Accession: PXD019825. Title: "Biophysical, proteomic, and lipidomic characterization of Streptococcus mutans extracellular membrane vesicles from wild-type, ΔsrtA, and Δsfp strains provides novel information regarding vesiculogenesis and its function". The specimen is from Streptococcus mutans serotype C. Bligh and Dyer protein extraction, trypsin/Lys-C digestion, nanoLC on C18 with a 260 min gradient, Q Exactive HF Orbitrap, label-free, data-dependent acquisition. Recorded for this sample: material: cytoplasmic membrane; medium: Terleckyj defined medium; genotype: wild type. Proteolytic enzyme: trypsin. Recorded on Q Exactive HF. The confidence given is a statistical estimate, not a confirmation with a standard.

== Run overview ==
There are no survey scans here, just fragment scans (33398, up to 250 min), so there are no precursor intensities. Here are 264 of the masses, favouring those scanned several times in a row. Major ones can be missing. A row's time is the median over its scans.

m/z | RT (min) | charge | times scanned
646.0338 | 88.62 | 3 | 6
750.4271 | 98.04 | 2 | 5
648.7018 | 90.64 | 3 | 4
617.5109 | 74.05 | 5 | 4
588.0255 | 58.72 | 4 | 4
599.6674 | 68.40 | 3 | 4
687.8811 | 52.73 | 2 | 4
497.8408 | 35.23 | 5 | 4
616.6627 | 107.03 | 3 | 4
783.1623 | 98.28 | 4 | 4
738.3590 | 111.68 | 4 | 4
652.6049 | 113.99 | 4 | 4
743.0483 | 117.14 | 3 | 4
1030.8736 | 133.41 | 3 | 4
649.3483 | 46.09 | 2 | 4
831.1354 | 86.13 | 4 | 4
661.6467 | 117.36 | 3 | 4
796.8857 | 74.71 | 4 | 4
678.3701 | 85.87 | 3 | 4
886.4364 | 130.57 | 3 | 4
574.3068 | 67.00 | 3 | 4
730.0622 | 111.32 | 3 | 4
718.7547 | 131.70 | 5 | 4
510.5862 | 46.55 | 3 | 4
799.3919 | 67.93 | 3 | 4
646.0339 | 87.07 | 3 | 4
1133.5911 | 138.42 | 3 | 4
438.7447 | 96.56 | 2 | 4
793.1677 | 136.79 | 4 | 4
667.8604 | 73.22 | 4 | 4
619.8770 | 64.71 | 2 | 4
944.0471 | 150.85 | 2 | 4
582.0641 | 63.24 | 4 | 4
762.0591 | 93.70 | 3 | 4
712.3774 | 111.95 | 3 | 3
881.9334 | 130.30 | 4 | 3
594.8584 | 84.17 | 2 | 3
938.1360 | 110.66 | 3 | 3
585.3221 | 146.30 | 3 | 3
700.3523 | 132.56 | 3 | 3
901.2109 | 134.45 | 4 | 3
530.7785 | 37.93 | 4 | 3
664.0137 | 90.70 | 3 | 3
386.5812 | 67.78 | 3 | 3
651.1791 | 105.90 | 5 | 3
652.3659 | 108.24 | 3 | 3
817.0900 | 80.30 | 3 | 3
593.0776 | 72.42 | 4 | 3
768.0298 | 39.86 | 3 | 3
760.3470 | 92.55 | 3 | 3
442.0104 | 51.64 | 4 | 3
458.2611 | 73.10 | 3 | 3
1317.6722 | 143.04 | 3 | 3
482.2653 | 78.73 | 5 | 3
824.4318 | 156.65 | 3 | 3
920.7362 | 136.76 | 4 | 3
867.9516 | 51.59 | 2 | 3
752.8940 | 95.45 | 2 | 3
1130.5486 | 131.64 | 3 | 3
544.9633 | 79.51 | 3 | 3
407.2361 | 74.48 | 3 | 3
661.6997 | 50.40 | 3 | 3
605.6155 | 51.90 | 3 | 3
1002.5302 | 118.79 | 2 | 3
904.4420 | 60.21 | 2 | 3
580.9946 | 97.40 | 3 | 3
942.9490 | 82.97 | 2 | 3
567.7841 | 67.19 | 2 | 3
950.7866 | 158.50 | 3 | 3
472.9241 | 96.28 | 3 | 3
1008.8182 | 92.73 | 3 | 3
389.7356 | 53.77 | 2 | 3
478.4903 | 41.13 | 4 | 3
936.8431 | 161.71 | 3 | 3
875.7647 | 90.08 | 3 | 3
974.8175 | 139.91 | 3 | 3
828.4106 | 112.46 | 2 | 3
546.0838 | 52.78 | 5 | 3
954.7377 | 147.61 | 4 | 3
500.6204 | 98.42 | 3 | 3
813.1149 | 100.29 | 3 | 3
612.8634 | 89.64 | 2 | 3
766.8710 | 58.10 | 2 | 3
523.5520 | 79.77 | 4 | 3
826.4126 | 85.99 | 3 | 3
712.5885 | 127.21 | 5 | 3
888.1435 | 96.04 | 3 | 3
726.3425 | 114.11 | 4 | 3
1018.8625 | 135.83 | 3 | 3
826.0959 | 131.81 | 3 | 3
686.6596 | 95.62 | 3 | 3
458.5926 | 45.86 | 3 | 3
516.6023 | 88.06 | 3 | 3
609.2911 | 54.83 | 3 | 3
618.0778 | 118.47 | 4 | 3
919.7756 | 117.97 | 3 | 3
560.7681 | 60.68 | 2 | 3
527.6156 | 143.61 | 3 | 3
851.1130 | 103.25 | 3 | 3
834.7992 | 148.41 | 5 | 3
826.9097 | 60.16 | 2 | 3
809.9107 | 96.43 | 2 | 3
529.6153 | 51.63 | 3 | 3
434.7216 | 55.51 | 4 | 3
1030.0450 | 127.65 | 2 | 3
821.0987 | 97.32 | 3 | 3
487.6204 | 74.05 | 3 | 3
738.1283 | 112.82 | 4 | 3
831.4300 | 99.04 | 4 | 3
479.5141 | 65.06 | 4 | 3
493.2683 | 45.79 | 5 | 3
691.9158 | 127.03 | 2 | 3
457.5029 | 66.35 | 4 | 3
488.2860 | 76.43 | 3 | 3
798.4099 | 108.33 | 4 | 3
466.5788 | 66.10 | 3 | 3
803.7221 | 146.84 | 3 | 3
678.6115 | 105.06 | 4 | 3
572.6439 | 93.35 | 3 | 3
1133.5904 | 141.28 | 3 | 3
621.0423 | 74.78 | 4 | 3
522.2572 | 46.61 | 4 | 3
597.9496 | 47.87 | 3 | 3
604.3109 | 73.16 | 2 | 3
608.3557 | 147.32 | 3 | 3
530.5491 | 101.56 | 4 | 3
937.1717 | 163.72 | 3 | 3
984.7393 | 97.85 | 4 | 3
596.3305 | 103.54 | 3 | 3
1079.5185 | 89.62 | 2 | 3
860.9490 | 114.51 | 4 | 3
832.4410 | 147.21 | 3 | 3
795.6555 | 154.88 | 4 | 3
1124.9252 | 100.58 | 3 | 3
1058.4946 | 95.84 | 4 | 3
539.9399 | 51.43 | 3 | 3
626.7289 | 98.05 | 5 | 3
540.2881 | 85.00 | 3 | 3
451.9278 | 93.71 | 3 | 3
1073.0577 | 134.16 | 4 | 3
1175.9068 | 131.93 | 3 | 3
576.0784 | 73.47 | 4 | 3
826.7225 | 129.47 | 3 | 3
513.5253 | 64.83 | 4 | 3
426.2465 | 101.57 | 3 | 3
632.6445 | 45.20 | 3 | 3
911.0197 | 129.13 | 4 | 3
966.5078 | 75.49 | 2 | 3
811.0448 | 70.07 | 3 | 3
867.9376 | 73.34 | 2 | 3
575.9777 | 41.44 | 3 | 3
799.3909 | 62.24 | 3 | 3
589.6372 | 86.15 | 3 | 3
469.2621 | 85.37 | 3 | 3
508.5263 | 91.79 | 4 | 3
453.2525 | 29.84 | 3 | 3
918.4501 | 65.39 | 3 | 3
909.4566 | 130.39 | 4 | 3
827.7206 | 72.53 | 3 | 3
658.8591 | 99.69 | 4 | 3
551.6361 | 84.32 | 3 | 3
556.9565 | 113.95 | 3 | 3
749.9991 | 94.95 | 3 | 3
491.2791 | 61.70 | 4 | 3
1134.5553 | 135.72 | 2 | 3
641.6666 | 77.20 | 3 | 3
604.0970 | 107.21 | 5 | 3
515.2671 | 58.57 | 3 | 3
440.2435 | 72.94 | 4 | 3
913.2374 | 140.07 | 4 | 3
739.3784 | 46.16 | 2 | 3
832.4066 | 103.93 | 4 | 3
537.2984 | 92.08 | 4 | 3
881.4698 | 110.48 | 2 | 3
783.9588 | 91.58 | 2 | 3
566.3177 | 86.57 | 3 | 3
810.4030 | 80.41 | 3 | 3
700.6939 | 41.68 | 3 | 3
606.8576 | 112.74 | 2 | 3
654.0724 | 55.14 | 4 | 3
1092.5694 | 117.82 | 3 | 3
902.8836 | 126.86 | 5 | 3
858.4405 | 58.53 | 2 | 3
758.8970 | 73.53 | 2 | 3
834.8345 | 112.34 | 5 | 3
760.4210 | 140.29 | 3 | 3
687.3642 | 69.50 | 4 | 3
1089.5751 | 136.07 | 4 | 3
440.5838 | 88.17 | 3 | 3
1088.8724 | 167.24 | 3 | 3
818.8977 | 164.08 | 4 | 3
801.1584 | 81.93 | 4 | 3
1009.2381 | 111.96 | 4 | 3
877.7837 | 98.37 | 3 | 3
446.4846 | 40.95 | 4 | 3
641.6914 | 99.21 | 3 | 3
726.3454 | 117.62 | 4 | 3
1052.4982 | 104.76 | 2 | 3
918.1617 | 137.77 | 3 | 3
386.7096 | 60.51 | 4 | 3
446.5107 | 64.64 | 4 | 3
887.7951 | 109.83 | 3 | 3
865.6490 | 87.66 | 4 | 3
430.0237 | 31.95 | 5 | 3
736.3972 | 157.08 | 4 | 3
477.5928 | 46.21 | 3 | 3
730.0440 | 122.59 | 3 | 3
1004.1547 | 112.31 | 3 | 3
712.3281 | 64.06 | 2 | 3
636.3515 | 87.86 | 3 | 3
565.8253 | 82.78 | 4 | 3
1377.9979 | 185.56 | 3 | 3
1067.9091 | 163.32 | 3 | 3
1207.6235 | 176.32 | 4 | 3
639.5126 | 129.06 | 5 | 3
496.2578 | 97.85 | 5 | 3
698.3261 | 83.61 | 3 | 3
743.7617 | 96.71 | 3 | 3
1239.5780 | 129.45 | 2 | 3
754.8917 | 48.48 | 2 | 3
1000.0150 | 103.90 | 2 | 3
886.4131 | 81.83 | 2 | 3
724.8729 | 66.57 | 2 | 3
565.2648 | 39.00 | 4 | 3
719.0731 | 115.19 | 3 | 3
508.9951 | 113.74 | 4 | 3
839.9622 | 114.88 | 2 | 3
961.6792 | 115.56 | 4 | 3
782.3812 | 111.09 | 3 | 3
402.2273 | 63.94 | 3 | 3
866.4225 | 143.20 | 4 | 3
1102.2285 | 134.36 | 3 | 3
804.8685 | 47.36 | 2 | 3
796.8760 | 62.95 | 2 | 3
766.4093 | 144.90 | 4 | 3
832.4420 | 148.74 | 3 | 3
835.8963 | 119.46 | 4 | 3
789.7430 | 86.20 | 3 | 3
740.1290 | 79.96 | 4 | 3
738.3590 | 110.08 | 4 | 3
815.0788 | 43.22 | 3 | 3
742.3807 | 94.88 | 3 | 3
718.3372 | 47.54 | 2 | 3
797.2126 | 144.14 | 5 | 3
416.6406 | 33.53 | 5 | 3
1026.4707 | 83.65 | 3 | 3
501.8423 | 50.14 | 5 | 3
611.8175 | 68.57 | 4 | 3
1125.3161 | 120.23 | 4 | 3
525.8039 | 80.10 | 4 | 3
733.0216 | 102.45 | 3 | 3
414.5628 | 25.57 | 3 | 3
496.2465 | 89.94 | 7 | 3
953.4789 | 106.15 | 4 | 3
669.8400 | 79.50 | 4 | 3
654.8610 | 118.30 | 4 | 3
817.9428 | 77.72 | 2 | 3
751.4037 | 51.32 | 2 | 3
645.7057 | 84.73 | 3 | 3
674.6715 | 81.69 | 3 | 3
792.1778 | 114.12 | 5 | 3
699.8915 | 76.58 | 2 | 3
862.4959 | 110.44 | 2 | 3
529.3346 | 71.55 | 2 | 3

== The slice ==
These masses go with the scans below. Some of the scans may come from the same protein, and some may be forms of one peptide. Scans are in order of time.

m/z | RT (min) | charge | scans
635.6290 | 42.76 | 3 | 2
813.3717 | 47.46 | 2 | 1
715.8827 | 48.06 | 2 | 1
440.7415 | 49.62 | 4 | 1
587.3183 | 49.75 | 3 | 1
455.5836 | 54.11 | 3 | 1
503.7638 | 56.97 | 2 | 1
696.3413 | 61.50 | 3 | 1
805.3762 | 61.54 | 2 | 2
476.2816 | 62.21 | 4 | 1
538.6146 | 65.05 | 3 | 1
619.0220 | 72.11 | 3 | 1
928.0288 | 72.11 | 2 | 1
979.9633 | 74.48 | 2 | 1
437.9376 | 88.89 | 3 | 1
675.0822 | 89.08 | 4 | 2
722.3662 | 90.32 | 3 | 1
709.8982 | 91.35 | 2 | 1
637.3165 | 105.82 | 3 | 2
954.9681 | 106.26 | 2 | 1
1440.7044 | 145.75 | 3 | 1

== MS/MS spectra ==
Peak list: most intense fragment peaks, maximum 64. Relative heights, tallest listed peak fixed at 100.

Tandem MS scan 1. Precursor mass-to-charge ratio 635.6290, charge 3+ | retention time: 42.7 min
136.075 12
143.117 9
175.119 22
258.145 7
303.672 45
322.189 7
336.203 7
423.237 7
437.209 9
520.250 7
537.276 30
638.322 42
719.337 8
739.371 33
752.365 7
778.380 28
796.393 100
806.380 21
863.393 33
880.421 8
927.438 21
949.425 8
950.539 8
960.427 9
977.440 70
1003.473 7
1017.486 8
What each peak is: 136.075 is imm. Y; 175.119 is y1; 322.189 is y2; 423.237 is y3; 520.250 is y4-NH3; 537.276 is y4; 638.322 is y5; 719.337 is b6; 739.371 is y6; 778.380 is y7-H2O; 796.393 is y7; 806.380 is b7; 863.393 is b8; 927.438 is y8; 960.427 is b9-NH3; 977.440 is b9
ID: NLRDYGSGNMGTTNTFR selected as M+1, firm, 99%
From: Glycerol-3-phosphate acyltransferase (plsY, P59255)

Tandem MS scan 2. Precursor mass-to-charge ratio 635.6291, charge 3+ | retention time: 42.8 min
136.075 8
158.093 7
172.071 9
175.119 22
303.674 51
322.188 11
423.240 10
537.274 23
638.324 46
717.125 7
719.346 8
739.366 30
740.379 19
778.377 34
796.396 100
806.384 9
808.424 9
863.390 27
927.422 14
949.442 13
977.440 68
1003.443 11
What each peak is: 136.075 is imm. Y; 158.093 is y1-NH3; 172.071 is GN internal; 175.119 is y1; 322.188 is y2; 423.240 is y3; 537.274 is y4; 638.324 is y5; 719.346 is b6; 739.366 is y6; 778.377 is y7-H2O; 796.396 is y7; 806.384 is b7; 863.390 is b8; 927.422 is y8; 949.442 is a9; 977.440 is b9
ID: NLRDYGSGNMGTTNTFR selected as M+1, firm, 99%
From: Glycerol-3-phosphate acyltransferase (plsY, P59255)

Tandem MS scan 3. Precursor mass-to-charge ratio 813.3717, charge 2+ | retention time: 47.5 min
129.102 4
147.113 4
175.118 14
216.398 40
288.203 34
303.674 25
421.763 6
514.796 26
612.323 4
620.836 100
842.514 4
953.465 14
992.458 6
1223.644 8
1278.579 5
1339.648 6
What each peak is: 129.102 is y1-H2O; 147.113 is y1; 992.458 is y8; 1278.579 is y11
ID: ISM[Oxidation]GTQEEMEEVVK, tentative, 60%
From: Histidinol-phosphate aminotransferase (hisC, Q8DTQ4), if the peptide is right

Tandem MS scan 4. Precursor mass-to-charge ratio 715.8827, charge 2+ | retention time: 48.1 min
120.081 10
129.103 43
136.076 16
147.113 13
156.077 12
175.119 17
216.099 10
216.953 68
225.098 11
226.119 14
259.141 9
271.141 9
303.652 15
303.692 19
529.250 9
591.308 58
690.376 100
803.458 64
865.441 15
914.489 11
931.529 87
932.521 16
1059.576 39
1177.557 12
What each peak is: 129.103 is a2; 175.119 is y1; 216.099 is NT internal; 259.141 is y2-NH3; 271.141 is b3; 591.308 is y5; 690.376 is y6; 803.458 is y7; 914.489 is y8-NH3; 931.529 is y8; 1059.576 is y9
ID: VGNTQQIVSEVTR, firm, 99%
From: Polysaccharide deacetylase (IGS65_004880, A0AAX1K139)

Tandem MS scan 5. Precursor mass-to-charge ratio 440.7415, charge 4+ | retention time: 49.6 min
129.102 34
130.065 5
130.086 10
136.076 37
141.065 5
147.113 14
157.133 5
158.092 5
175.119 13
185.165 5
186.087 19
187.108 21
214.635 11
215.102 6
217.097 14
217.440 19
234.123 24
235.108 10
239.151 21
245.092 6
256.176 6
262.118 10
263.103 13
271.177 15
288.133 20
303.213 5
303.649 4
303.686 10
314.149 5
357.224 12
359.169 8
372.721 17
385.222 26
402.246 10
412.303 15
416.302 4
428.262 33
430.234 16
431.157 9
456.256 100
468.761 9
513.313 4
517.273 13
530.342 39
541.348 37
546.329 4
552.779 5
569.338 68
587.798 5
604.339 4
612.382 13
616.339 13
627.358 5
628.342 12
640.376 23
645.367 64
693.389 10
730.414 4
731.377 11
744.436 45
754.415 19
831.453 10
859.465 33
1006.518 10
What each peak is: 129.102 is y1-H2O; 130.086 is y1-NH3; 147.113 is y1; 158.092 is AN-CO internal; 186.087 is AN internal; 187.108 is DV-CO internal; 215.102 is DV internal; 234.123 is NF-CO internal; 235.108 is FD-CO internal; 239.151 is b2-NH3; 256.176 is b2; 262.118 is NF internal; 263.103 is FD internal; 303.213 is y2; 357.224 is a3; 372.721 is y6 2+; 385.222 is b3; 416.302 is y3; 428.262 is a4; 430.234 is y7 2+; 456.256 is b4; 513.313 is y4-NH3; 530.342 is y4; 541.348 is a5; 569.338 is b5; 587.798 is y10-NH3 2+; 612.382 is a6; 627.358 is y5-H2O; 628.342 is y5-NH3; 640.376 is b6; 645.367 is y5; 744.436 is y6; 754.415 is b7; 859.465 is y7; 1006.518 is y8
ID: VREALANFDVDNLRK, firm, 99%
From: Histidinol-phosphate aminotransferase (hisC, Q8DTQ4)

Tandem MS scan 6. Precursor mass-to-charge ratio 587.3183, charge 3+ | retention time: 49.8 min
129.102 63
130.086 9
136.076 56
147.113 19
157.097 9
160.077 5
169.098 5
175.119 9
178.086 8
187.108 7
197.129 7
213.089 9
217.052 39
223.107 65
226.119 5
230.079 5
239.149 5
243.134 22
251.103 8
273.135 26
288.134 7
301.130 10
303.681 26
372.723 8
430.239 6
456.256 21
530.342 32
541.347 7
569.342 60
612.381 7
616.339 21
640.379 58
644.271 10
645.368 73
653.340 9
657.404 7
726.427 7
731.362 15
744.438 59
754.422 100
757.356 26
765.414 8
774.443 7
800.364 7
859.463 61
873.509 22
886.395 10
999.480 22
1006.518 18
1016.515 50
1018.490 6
The same neutral mass as scan 5, in a different charge state and at about the same time. Recurring here: that scan's b7, y1, y4, y5, y6, y6 2+, y7 and y7 2+.
What each peak is: 129.102 is y1-H2O; 130.086 is y1-NH3; 147.113 is y1; 230.079 is DN internal; 239.149 is b2-NH3; 372.723 is y6 2+; 430.239 is y7 2+; 456.256 is b4; 530.342 is y4; 541.347 is a5; 569.342 is b5; 612.381 is a6; 640.379 is b6; 645.368 is y5; 726.427 is y6-H2O; 744.438 is y6; 754.422 is b7; 859.463 is y7; 999.480 is b9-NH3; 1016.515 is b9
ID: VREALANFDVDNLRK, firm, 99%
From: Histidinol-phosphate aminotransferase (hisC, Q8DTQ4)

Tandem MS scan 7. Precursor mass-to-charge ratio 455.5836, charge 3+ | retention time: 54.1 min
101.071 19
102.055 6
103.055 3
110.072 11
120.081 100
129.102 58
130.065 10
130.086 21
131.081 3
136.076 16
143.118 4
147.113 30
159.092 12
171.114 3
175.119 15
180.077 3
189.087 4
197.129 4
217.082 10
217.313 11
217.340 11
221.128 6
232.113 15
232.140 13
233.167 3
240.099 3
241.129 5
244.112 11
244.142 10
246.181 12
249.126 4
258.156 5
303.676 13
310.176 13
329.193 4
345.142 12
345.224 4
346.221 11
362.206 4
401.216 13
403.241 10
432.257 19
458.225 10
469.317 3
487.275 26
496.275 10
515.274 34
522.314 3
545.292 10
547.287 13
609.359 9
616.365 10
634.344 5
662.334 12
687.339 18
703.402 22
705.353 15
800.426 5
What each peak is: 101.071 is imm. Q; 102.055 is imm. E; 120.081 is imm. F; 129.102 is y1-H2O; 130.086 is y1-NH3; 147.113 is y1; 159.092 is imm. W; 241.129 is b2-NH3; 246.181 is y2; 258.156 is b2; 329.193 is b3; 345.142 is SEQ internal; 458.225 is SEQL internal; 469.317 is y4-H2O; 487.275 is a4; 515.274 is b4; 545.292 is y9-H2O 2+; 616.365 is y5; 634.344 is a5; 662.334 is b5; 703.402 is y6
ID: TRAWFSEQLVK, firm, 99%
From: Histidinol-phosphate aminotransferase (hisC, Q8DTQ4)
Probably co-isolated: GKTFLLGTDSLGR/3 at m/z 455.59, with 175.119 is y1; 232.140 is y2; 345.224 is y3; 432.257 is y4; 547.287 is y5; 705.353 is y7

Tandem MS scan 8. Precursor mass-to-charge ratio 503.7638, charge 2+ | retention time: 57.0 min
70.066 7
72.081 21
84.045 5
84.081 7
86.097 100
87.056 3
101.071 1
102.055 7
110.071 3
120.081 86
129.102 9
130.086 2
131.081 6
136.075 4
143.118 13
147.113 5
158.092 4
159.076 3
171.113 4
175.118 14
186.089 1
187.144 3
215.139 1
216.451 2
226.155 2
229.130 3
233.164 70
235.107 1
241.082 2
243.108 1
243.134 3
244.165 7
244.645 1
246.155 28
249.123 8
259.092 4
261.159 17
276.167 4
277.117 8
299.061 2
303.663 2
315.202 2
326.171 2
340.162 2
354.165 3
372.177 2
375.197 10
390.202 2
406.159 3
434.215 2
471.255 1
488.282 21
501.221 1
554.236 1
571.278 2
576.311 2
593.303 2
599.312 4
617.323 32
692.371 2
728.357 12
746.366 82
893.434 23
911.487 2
What each peak is: 84.045 is imm. E-H2O; 86.097 is imm. L/I; 102.055 is imm. E; 120.081 is imm. F; 158.092 is y1-NH3; 175.118 is y1; 215.139 is EL-CO internal; 229.130 is y2-NH3; 233.164 is a2; 241.082 is EE-H2O internal; 243.134 is EL internal; 244.645 is y4 2+; 246.155 is y2; 249.123 is FE-CO internal; 259.092 is EE internal; 261.159 is b2; 277.117 is FE internal; 354.165 is EEL-H2O internal; 372.177 is EEL internal; 375.197 is y3; 390.202 is b3; 406.159 is FEE internal; 471.255 is y4-NH3; 488.282 is y4; 501.221 is EELE internal; 599.312 is y5-H2O; 617.323 is y5; 728.357 is y6-H2O; 746.366 is y6; 893.434 is y7
ID: LFEELEAR, firm, 99%
From: Histidinol-phosphate aminotransferase (hisC, Q8DTQ4)
Probably co-isolated: HGIEGVVVIGGDGSYHGAMR/4 at m/z 503.50, with 434.215 is y4; 571.278 is y5; 593.303 is b6; 692.371 is b7

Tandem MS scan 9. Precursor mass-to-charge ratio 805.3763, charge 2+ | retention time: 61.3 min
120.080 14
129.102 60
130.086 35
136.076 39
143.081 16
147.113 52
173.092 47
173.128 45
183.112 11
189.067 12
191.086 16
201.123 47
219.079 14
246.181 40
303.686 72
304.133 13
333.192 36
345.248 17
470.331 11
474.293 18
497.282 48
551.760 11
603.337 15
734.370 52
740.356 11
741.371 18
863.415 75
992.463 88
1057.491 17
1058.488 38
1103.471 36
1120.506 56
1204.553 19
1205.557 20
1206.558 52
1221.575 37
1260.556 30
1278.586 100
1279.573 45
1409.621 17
What each peak is: 129.102 is y1-H2O; 130.086 is y1-NH3; 147.113 is y1; 173.128 is a2; 183.112 is b2-H2O; 189.067 is MG internal; 191.086 is SM-CO internal; 201.123 is b2; 219.079 is SM internal; 246.181 is y2; 345.248 is y3; 474.293 is y4; 551.760 is y9-H2O 2+; 603.337 is y5; 734.370 is y6; 863.415 is y7; 992.463 is y8; 1103.471 is y9-NH3; 1120.506 is y9; 1204.553 is y10-NH3; 1205.557 is y10-NH3 M+1; 1221.575 is y10; 1260.556 is y11-H2O; 1278.586 is y11; 1409.621 is y12
ID: ISMGTQEEMEEVVK, firm, 99%
From: Histidinol-phosphate aminotransferase (hisC, Q8DTQ4)

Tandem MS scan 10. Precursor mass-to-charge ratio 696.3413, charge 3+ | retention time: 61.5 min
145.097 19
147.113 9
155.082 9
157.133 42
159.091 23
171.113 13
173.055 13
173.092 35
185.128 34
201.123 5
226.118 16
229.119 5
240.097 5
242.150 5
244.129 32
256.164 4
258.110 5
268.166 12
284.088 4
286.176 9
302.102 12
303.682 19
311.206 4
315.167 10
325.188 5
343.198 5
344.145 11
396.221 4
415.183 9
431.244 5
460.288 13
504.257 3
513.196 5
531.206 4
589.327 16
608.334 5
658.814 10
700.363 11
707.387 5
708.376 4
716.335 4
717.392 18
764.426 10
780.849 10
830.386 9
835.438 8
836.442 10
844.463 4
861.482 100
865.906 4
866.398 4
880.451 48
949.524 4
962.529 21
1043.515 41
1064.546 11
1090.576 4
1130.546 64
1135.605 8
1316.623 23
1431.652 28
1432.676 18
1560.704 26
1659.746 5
What each peak is: 145.097 is AT-CO internal; 147.113 is y1; 155.082 is AT-H2O internal; 157.133 is a2; 159.091 is imm. W; 171.113 is AV internal; 173.092 is AT internal; 185.128 is b2; 201.123 is VE-CO internal; 226.118 is ATA-H2O internal; 229.119 is VE internal; 240.097 is QE-H2O internal; 242.150 is AAV internal; 244.129 is ATA internal; 258.110 is QE internal; 268.166 is b3-H2O; 286.176 is b3; 315.167 is ATAA internal; 343.198 is TAAV internal; 344.145 is VED internal; 415.183 is AVED internal; 460.288 is y4; 589.327 is y5; 658.814 is y10 2+; 700.363 is y6-NH3; 716.335 is y11 2+; 717.392 is y6; 780.849 is y12 2+; 830.386 is y13 2+; 865.906 is y14 2+; 880.451 is y7; 1043.515 is y8; 1130.546 is y9; 1316.623 is y10; 1431.652 is y11; 1560.704 is y12; 1659.746 is y13
ID: LATAAVEDWSYYQENAKK, firm, 99%
From: Histidinol-phosphate aminotransferase (hisC, Q8DTQ4)
Probably co-isolated: DGEQTPGVNFSIK/2 at m/z 696.34, with 173.055 is b2; 531.206 is b5; 764.426 is y7; 861.482 is y8; 962.529 is y9

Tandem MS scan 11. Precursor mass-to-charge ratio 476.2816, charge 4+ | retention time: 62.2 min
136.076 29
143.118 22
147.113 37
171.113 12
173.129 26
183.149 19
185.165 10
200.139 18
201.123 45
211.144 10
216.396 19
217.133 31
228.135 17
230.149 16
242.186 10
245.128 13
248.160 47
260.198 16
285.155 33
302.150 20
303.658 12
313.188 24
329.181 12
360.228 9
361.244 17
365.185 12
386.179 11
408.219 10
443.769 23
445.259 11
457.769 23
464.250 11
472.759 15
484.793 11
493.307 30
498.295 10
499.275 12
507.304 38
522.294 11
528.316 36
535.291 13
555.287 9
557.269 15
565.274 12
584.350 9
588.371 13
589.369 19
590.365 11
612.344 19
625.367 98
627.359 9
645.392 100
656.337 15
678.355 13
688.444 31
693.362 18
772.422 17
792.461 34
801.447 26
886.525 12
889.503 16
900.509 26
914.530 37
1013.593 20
What each peak is: 147.113 is y1; 230.149 is y2-H2O; 242.186 is b2; 248.160 is y2; 285.155 is GLN internal; 302.150 is PFG internal; 329.181 is NIT internal; 361.244 is y3; 445.259 is y8 2+; 457.769 is b8 2+; 498.295 is b9-H2O 2+; 507.304 is b9 2+; 588.371 is y5; 645.392 is y6; 792.461 is y7; 801.447 is b7; 914.530 is b8; 1013.593 is b9
ID: IKNKTESLVPFGLNITK, firm, 99%
From: Glycerol-3-phosphate acyltransferase (plsY, P59255)
Probably co-isolated: RGGDILHLFENR/3 at m/z 476.26, with 386.179 is b4; 565.274 is y4; 612.344 is b6; 678.355 is y5

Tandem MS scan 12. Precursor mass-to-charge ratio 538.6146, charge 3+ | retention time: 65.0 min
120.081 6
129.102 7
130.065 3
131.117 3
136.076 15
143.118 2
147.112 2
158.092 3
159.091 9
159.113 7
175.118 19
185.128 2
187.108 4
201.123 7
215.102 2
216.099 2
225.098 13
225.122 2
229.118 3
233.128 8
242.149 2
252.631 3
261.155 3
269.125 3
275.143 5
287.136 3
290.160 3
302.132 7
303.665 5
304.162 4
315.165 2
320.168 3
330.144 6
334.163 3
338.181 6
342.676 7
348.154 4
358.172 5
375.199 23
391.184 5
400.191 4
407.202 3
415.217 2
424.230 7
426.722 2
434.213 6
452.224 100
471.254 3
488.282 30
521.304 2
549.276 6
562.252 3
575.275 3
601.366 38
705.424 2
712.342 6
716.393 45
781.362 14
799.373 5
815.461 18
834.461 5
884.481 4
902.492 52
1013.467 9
What each peak is: 136.076 is imm. Y; 158.092 is y1-NH3; 159.113 is SV-CO internal; 175.118 is y1; 185.128 is LA internal; 187.108 is SV internal; 201.123 is SI internal; 215.102 is VD internal; 225.098 is b2; 229.118 is DL internal; 275.143 is b5 2+; 287.136 is y2-NH3; 302.132 is SVD internal; 304.162 is y2; 315.165 is SIN internal; 320.168 is b3-H2O; 330.144 is PYS-H2O internal; 338.181 is b3; 348.154 is PYS internal; 358.172 is y3-NH3; 375.199 is y3; 391.184 is b7-H2O 2+; 400.191 is b7 2+; 415.217 is SVDL internal; 424.230 is a4; 434.213 is b4-H2O; 452.224 is b4; 471.254 is y4-NH3; 488.282 is y4; 549.276 is b5; 562.252 is PYSVD internal; 601.366 is y5; 712.342 is b6; 716.393 is y6; 781.362 is b7-H2O; 799.373 is b7; 815.461 is y7; 884.481 is y8-H2O; 902.492 is y8; 1013.467 is b9
ID: HSINPYSVDLLAER, firm, 99%
From: Histidinol-phosphate aminotransferase (hisC, Q8DTQ4)

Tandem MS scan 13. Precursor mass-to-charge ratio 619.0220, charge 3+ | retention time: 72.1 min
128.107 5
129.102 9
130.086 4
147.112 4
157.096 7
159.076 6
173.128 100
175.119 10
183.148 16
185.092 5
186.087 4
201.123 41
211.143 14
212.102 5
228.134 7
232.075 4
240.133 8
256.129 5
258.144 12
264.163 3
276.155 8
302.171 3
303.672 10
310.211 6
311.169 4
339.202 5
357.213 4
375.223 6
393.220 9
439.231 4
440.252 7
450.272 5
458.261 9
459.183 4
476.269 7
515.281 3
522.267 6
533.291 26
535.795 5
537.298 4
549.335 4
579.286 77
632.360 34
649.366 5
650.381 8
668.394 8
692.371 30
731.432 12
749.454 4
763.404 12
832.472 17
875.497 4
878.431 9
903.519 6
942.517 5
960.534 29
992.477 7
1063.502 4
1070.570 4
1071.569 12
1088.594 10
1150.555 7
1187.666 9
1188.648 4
What each peak is: 129.102 is y1-H2O; 130.086 is y1-NH3; 147.112 is y1; 157.096 is VG internal; 159.076 is GT internal; 173.128 is a2; 183.148 is PI-CO internal; 186.087 is QG internal; 201.123 is b2; 211.143 is PI internal; 228.134 is VQ internal; 256.129 is GTP internal; 258.144 is y2-H2O; 276.155 is y2; 310.211 is PIV internal; 339.202 is b4-H2O; 357.213 is b4; 375.223 is y3; 440.252 is b5-H2O; 458.261 is b5; 476.269 is y4; 515.281 is y5-H2O; 533.291 is y5; 535.795 is y11-H2O 2+; 537.298 is b6-H2O; 632.360 is y6; 650.381 is b7-H2O; 668.394 is b7; 731.432 is y7; 749.454 is b8-H2O; 832.472 is y8; 903.519 is y9; 942.517 is y10-H2O; 960.534 is y10; 1071.569 is y11-NH3; 1088.594 is y11; 1187.666 is y12
ID: TVVGTPIVQGATVVGTVEK, firm, 99%
From: Large ribosomal subunit protein bL21 (rplU, Q8DUQ6)
Probably co-isolated: SITTAC[Carbamidomethyl]ASANDAIGEAFR/3 at m/z 618.96, with 175.119 is y1; 302.171 is b3; 522.267 is y4; 579.286 is y5; 692.371 is y6; 763.404 is y7; 878.431 is y8; 992.477 is y9

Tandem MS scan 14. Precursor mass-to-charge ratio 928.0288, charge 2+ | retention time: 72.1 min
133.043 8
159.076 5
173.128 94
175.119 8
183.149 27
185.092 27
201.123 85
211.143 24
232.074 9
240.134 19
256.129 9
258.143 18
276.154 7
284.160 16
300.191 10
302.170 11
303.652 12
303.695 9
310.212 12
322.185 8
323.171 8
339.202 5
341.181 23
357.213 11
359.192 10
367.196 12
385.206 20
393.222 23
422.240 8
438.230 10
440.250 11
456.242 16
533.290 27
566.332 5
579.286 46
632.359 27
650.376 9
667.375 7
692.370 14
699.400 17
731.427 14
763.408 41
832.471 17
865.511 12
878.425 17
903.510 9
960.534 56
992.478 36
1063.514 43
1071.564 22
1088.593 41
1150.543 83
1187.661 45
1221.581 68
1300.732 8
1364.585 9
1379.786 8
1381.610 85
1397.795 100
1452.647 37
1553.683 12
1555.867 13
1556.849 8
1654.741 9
Same neutral mass as scan 13, in a different charge state and at about the same time. Shared peaks include scan 13's y5, y6, y7, y8, y9, y10, y11 and y12.
What each peak is: 159.076 is GT internal; 173.128 is a2; 183.149 is PI-CO internal; 201.123 is b2; 211.143 is PI internal; 256.129 is GTP internal; 258.143 is y2-H2O; 276.154 is y2; 300.191 is b3; 310.212 is PIV internal; 339.202 is b4-H2O; 357.213 is b4; 440.250 is b5-H2O; 533.290 is y5; 566.332 is PIVQGA internal; 632.359 is y6; 699.400 is y14 2+; 731.427 is y7; 832.471 is y8; 903.510 is y9; 960.534 is y10; 1071.564 is y11-NH3; 1088.593 is y11; 1187.661 is y12; 1300.732 is y13; 1379.786 is b15; 1397.795 is y14; 1555.867 is y16
ID: TVVGTPIVQGATVVGTVEK, firm, 99%
From: Large ribosomal subunit protein bL21 (rplU, Q8DUQ6)
Probably co-isolated: SITTAC[Carbamidomethyl]ASANDAIGEAFR/2 at m/z 927.94, with 175.119 is y1; 302.170 is b3; 322.185 is y2; 393.222 is y3; 579.286 is y5; 692.370 is y6; 763.408 is y7; 992.478 is y9; 1063.514 is y10; 1150.543 is y11; 1221.581 is y12; 1381.610 is y13; 1452.647 is y14; 1654.741 is y16

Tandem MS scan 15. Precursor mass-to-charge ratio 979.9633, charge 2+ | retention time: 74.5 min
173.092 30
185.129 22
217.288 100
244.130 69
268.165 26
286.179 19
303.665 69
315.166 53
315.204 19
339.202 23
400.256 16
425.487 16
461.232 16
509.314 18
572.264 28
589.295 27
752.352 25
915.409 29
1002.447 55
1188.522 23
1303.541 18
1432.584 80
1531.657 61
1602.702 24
Against scan 10, the neutral mass is about 128.09 Da lighter. Shared peaks include scan 10's b2 and b3. Moved by the same mass: that scan's y5 to 461.232 (y4 here), y6 to 589.295 (y5 here), y7 to 752.352 (y6 here), y8 to 915.409 (y7 here), y9 to 1002.447 (y8 here).
What each peak is: 173.092 is AT internal; 185.129 is b2; 244.130 is ATA internal; 268.165 is b3-H2O; 286.179 is b3; 315.166 is y3-NH3; 339.202 is b4-H2O; 461.232 is y4; 509.314 is b6-H2O; 572.264 is y5-NH3; 589.295 is y5; 752.352 is y6; 915.409 is y7; 1002.447 is y8; 1188.522 is y9; 1303.541 is y10; 1432.584 is y11; 1531.657 is y12; 1602.702 is y13
ID: LATAAVEDWSYYQENAK, firm, 99%
From: Histidinol-phosphate aminotransferase (hisC, Q8DTQ4)

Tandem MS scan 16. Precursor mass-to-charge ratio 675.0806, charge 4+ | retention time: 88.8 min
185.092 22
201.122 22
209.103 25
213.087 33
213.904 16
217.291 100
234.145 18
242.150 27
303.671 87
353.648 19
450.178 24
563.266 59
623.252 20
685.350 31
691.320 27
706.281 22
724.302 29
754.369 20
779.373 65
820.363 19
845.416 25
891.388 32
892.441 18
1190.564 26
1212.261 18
What each peak is: 201.122 is TV internal; 209.103 is b2; 242.150 is QL internal; 353.648 is b7-H2O 2+; 450.178 is y3; 563.266 is y4; 623.252 is b6; 691.320 is y5; 724.302 is b7; 754.369 is b14 2+; 820.363 is y6; 845.416 is b16-H2O 2+
ID: HAQDGNTVLFSTHVLSVAEQLC[Carbamidomethyl]DR, good, 90%
From: ABC transporter ATP-binding protein (IGS65_003035, A0AAX1K418)

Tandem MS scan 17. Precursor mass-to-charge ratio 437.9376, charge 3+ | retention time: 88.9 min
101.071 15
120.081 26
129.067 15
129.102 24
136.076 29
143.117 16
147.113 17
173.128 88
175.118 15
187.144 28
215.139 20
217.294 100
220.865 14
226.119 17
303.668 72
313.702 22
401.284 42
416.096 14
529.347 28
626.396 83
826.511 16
What each peak is: 101.071 is imm. Q; 173.128 is a2; 175.118 is y1; 187.144 is TL-CO internal; 215.139 is TL internal; 226.119 is PQ internal; 313.702 is y5 2+; 401.284 is y3; 529.347 is y4; 626.396 is y5; 826.511 is y7
ID: TVTLASLPQIIR, good, 90%
From: Polysaccharide deacetylase (IGS65_004880, A0AAX1K139)

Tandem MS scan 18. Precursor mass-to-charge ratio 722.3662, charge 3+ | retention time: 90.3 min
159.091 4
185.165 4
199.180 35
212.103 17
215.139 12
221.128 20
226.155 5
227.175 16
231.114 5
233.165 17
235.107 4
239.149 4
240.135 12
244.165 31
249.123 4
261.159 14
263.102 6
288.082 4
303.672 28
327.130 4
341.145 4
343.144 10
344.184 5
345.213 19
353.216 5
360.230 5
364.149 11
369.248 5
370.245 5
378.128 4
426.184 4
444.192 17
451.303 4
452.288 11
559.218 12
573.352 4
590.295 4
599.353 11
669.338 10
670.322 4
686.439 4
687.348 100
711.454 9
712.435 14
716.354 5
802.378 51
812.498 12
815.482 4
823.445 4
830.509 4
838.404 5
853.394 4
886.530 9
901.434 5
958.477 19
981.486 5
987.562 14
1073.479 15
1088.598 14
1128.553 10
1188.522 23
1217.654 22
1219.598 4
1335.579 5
What each peak is: 212.103 is PN internal; 215.139 is LT internal; 221.128 is TF-CO internal; 226.155 is b4-H2O 2+; 231.114 is TF-H2O internal; 233.165 is FL-CO internal; 235.107 is FD-CO internal; 239.149 is b2-H2O; 240.135 is b2-NH3; 244.165 is y2; 249.123 is TF internal; 261.159 is FL internal; 263.102 is FD internal; 288.082 is DDG internal; 327.130 is DPN internal; 343.144 is PNM internal; 344.184 is y6 2+; 345.213 is y3; 353.216 is b3-NH3; 360.230 is LVF internal; 364.149 is TFD internal; 370.245 is b3; 378.128 is FDD internal; 444.192 is PNMT internal; 451.303 is b4-H2O; 452.288 is b4-NH3; 590.295 is y5; 599.353 is b5-NH3; 669.338 is y6-H2O; 670.322 is y6-NH3; 687.348 is y6; 711.454 is b6-H2O; 712.435 is b6-NH3; 716.354 is precursor-H2O 3+; 802.378 is y7; 812.498 is b7-H2O; 830.509 is b7; 901.434 is y8; 958.477 is y9; 1073.479 is y10; 1188.522 is y11; 1335.579 is y12
ID: QKLVFLTFDDGVDPNMTPK, firm, 99%
From: Polysaccharide deacetylase (IGS65_004880, A0AAX1K139)

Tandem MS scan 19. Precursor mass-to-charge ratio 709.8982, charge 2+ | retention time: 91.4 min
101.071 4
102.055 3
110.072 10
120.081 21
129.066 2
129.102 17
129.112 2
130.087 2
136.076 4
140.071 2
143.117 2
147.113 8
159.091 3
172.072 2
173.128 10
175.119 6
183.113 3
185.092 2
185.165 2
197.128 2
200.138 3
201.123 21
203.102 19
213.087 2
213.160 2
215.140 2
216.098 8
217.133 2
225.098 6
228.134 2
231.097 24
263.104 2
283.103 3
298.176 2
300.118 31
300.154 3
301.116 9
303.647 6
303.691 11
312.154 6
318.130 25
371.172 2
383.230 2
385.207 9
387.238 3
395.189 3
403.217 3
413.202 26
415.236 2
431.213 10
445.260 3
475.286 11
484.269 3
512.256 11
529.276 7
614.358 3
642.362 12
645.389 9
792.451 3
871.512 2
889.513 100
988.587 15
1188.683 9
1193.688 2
Compared with scan 11, this peptide measures about 483.32 Da lighter. Shared peaks include scan 11's y1, y6, y7 and y8 2+. Shifted by that mass: that scan's b7 to 318.130 (b3 here), b8 to 431.213 (b4 here).
What each peak is: 102.055 is imm. E; 120.081 is imm. F; 129.102 is y1-H2O; 130.087 is y1-NH3; 147.113 is y1; 173.128 is SL-CO internal; 183.113 is SL-H2O internal; 185.165 is LV-CO internal; 197.128 is VP internal; 200.138 is LN-CO internal; 201.123 is SL internal; 203.102 is a2; 213.087 is b2-H2O; 213.160 is LV internal; 215.140 is IT internal; 228.134 is LN internal; 231.097 is b2; 300.118 is b3-H2O; 318.130 is b3; 403.217 is a4; 413.202 is b4-H2O; 415.236 is PFGL internal; 431.213 is b4; 445.260 is y8 2+; 475.286 is y4; 529.276 is PFGLN internal; 642.362 is PFGLNI internal; 645.389 is y6; 792.451 is y7; 871.512 is y8-H2O; 889.513 is y8; 988.587 is y9; 1188.683 is y11
ID: TESLVPFGLNITK, firm, 99%
From: Glycerol-3-phosphate acyltransferase (plsY, P59255)

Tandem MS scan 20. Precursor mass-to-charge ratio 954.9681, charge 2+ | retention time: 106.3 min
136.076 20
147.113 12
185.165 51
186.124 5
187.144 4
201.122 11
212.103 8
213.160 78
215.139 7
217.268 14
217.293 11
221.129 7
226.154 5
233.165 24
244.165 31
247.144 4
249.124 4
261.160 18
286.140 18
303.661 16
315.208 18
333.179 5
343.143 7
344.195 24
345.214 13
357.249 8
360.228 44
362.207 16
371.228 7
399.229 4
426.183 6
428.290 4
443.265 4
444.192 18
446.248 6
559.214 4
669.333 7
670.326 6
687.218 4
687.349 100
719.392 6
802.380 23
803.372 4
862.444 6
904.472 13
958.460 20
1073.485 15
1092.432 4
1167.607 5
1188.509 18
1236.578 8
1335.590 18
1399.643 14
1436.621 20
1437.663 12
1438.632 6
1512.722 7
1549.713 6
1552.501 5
Against scan 18, this peptide measures about 256.16 Da lighter. The peaks in common include that scan's y2, y3, y6, y7, y9, y10, y11 and y12.
What each peak is: 147.113 is y1; 185.165 is a2; 187.144 is LT-CO internal; 212.103 is PN internal; 213.160 is b2; 215.139 is LT internal; 221.129 is TF-CO internal; 226.154 is y2-H2O; 233.165 is FL-CO internal; 244.165 is y2; 247.144 is VF internal; 249.124 is TF internal; 261.160 is FL internal; 343.143 is PNM internal; 344.195 is FLT-H2O internal; 345.214 is y3; 360.228 is b3; 362.207 is FLT internal; 444.192 is PNMT internal; 669.333 is y6-H2O; 670.326 is y6-NH3; 687.349 is y6; 802.380 is y7; 958.460 is y9; 1073.485 is y10; 1188.509 is y11; 1335.590 is y12; 1436.621 is y13; 1549.713 is y14
ID: LVFLTFDDGVDPNMTPK, good, 90%
From: Polysaccharide deacetylase (IGS65_004880, A0AAX1K139)

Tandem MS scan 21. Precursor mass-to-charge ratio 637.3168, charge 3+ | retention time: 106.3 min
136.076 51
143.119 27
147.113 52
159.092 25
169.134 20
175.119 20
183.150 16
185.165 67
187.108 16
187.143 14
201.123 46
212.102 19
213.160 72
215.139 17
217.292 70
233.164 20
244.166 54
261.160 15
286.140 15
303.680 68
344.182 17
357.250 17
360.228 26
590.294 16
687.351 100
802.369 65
What each peak is: 147.113 is y1; 185.165 is a2; 187.143 is LT-CO internal; 212.102 is PN internal; 213.160 is b2; 215.139 is LT internal; 233.164 is FL-CO internal; 244.166 is y2; 261.160 is FL internal; 344.182 is y6 2+; 360.228 is b3; 590.294 is y5; 687.351 is y6; 802.369 is y7
ID: LVFLTFDDGVDPNMTPK selected as M+1, good, 90%
From: Polysaccharide deacetylase (IGS65_004880, A0AAX1K139)

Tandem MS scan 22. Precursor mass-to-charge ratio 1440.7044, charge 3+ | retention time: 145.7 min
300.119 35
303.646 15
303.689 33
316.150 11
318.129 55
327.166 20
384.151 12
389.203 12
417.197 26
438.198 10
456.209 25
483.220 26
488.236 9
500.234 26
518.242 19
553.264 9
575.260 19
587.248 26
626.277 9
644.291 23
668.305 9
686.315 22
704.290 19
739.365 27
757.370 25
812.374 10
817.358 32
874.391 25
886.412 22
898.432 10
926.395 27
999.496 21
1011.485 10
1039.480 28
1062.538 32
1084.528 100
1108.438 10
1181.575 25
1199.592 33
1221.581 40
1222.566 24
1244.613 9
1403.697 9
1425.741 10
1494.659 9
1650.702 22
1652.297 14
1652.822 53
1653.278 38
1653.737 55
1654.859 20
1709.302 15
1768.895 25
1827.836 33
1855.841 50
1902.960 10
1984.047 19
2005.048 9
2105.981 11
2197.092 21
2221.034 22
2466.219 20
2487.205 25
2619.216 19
What each peak is: none
ID: no peptide assigned

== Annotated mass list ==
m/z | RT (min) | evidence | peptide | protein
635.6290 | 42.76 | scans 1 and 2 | NLRDYGSGNMGTTNTFR selected as M+1 | plsY
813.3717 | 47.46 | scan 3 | ISM[Oxidation]GTQEEMEEVVK (uncertain) | hisC, if the peptide is right
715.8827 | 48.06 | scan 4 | VGNTQQIVSEVTR | Polysaccharide deacetylase (A0AAX1K139)
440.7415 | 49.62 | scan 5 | VREALANFDVDNLRK | hisC
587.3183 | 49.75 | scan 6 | VREALANFDVDNLRK | hisC
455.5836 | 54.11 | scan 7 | TRAWFSEQLVK | hisC
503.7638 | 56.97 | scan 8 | LFEELEAR | hisC
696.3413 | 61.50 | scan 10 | LATAAVEDWSYYQENAKK | hisC
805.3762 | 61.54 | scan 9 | ISMGTQEEMEEVVK | hisC
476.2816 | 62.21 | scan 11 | IKNKTESLVPFGLNITK | plsY
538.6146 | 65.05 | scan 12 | HSINPYSVDLLAER | hisC
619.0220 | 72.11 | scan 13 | TVVGTPIVQGATVVGTVEK | rplU
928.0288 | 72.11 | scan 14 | TVVGTPIVQGATVVGTVEK | rplU
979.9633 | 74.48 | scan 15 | LATAAVEDWSYYQENAK | hisC
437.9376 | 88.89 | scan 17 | TVTLASLPQIIR | Polysaccharide deacetylase (A0AAX1K139)
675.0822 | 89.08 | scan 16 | HAQDGNTVLFSTHVLSVAEQLC[Carbamidomethyl]DR | ABC transporter ATP-binding protein (A0AAX1K418)
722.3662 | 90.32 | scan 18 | QKLVFLTFDDGVDPNMTPK | Polysaccharide deacetylase (A0AAX1K139)
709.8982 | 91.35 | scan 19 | TESLVPFGLNITK | plsY
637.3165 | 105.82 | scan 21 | LVFLTFDDGVDPNMTPK selected as M+1 | Polysaccharide deacetylase (A0AAX1K139)
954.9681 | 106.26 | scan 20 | LVFLTFDDGVDPNMTPK | Polysaccharide deacetylase (A0AAX1K139)
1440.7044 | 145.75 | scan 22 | unassigned | -

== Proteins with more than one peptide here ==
- Scans 1, 2, 11 and 19: 3 peptides of Glycerol-3-phosphate acyltransferase (plsY, P59255). These scans cover residues 30-46 and 192-208 of its 212 residues.
- Scans 4, 17, 18, 20 and 21: 4 peptides of Polysaccharide deacetylase (IGS65_004880, A0AAX1K139). These scans cover residues 106-124, 180-192 and 287-298 of its 311 residues.
- Scans 5, 6, 7, 8, 9, 10, 12 and 15: 7 peptides of Histidinol-phosphate aminotransferase (hisC, Q8DTQ4). These scans cover residues 38-52, 233-264, 268-278, 303-310 and 329-342 of its 349 residues. Scan 3 may belong here too.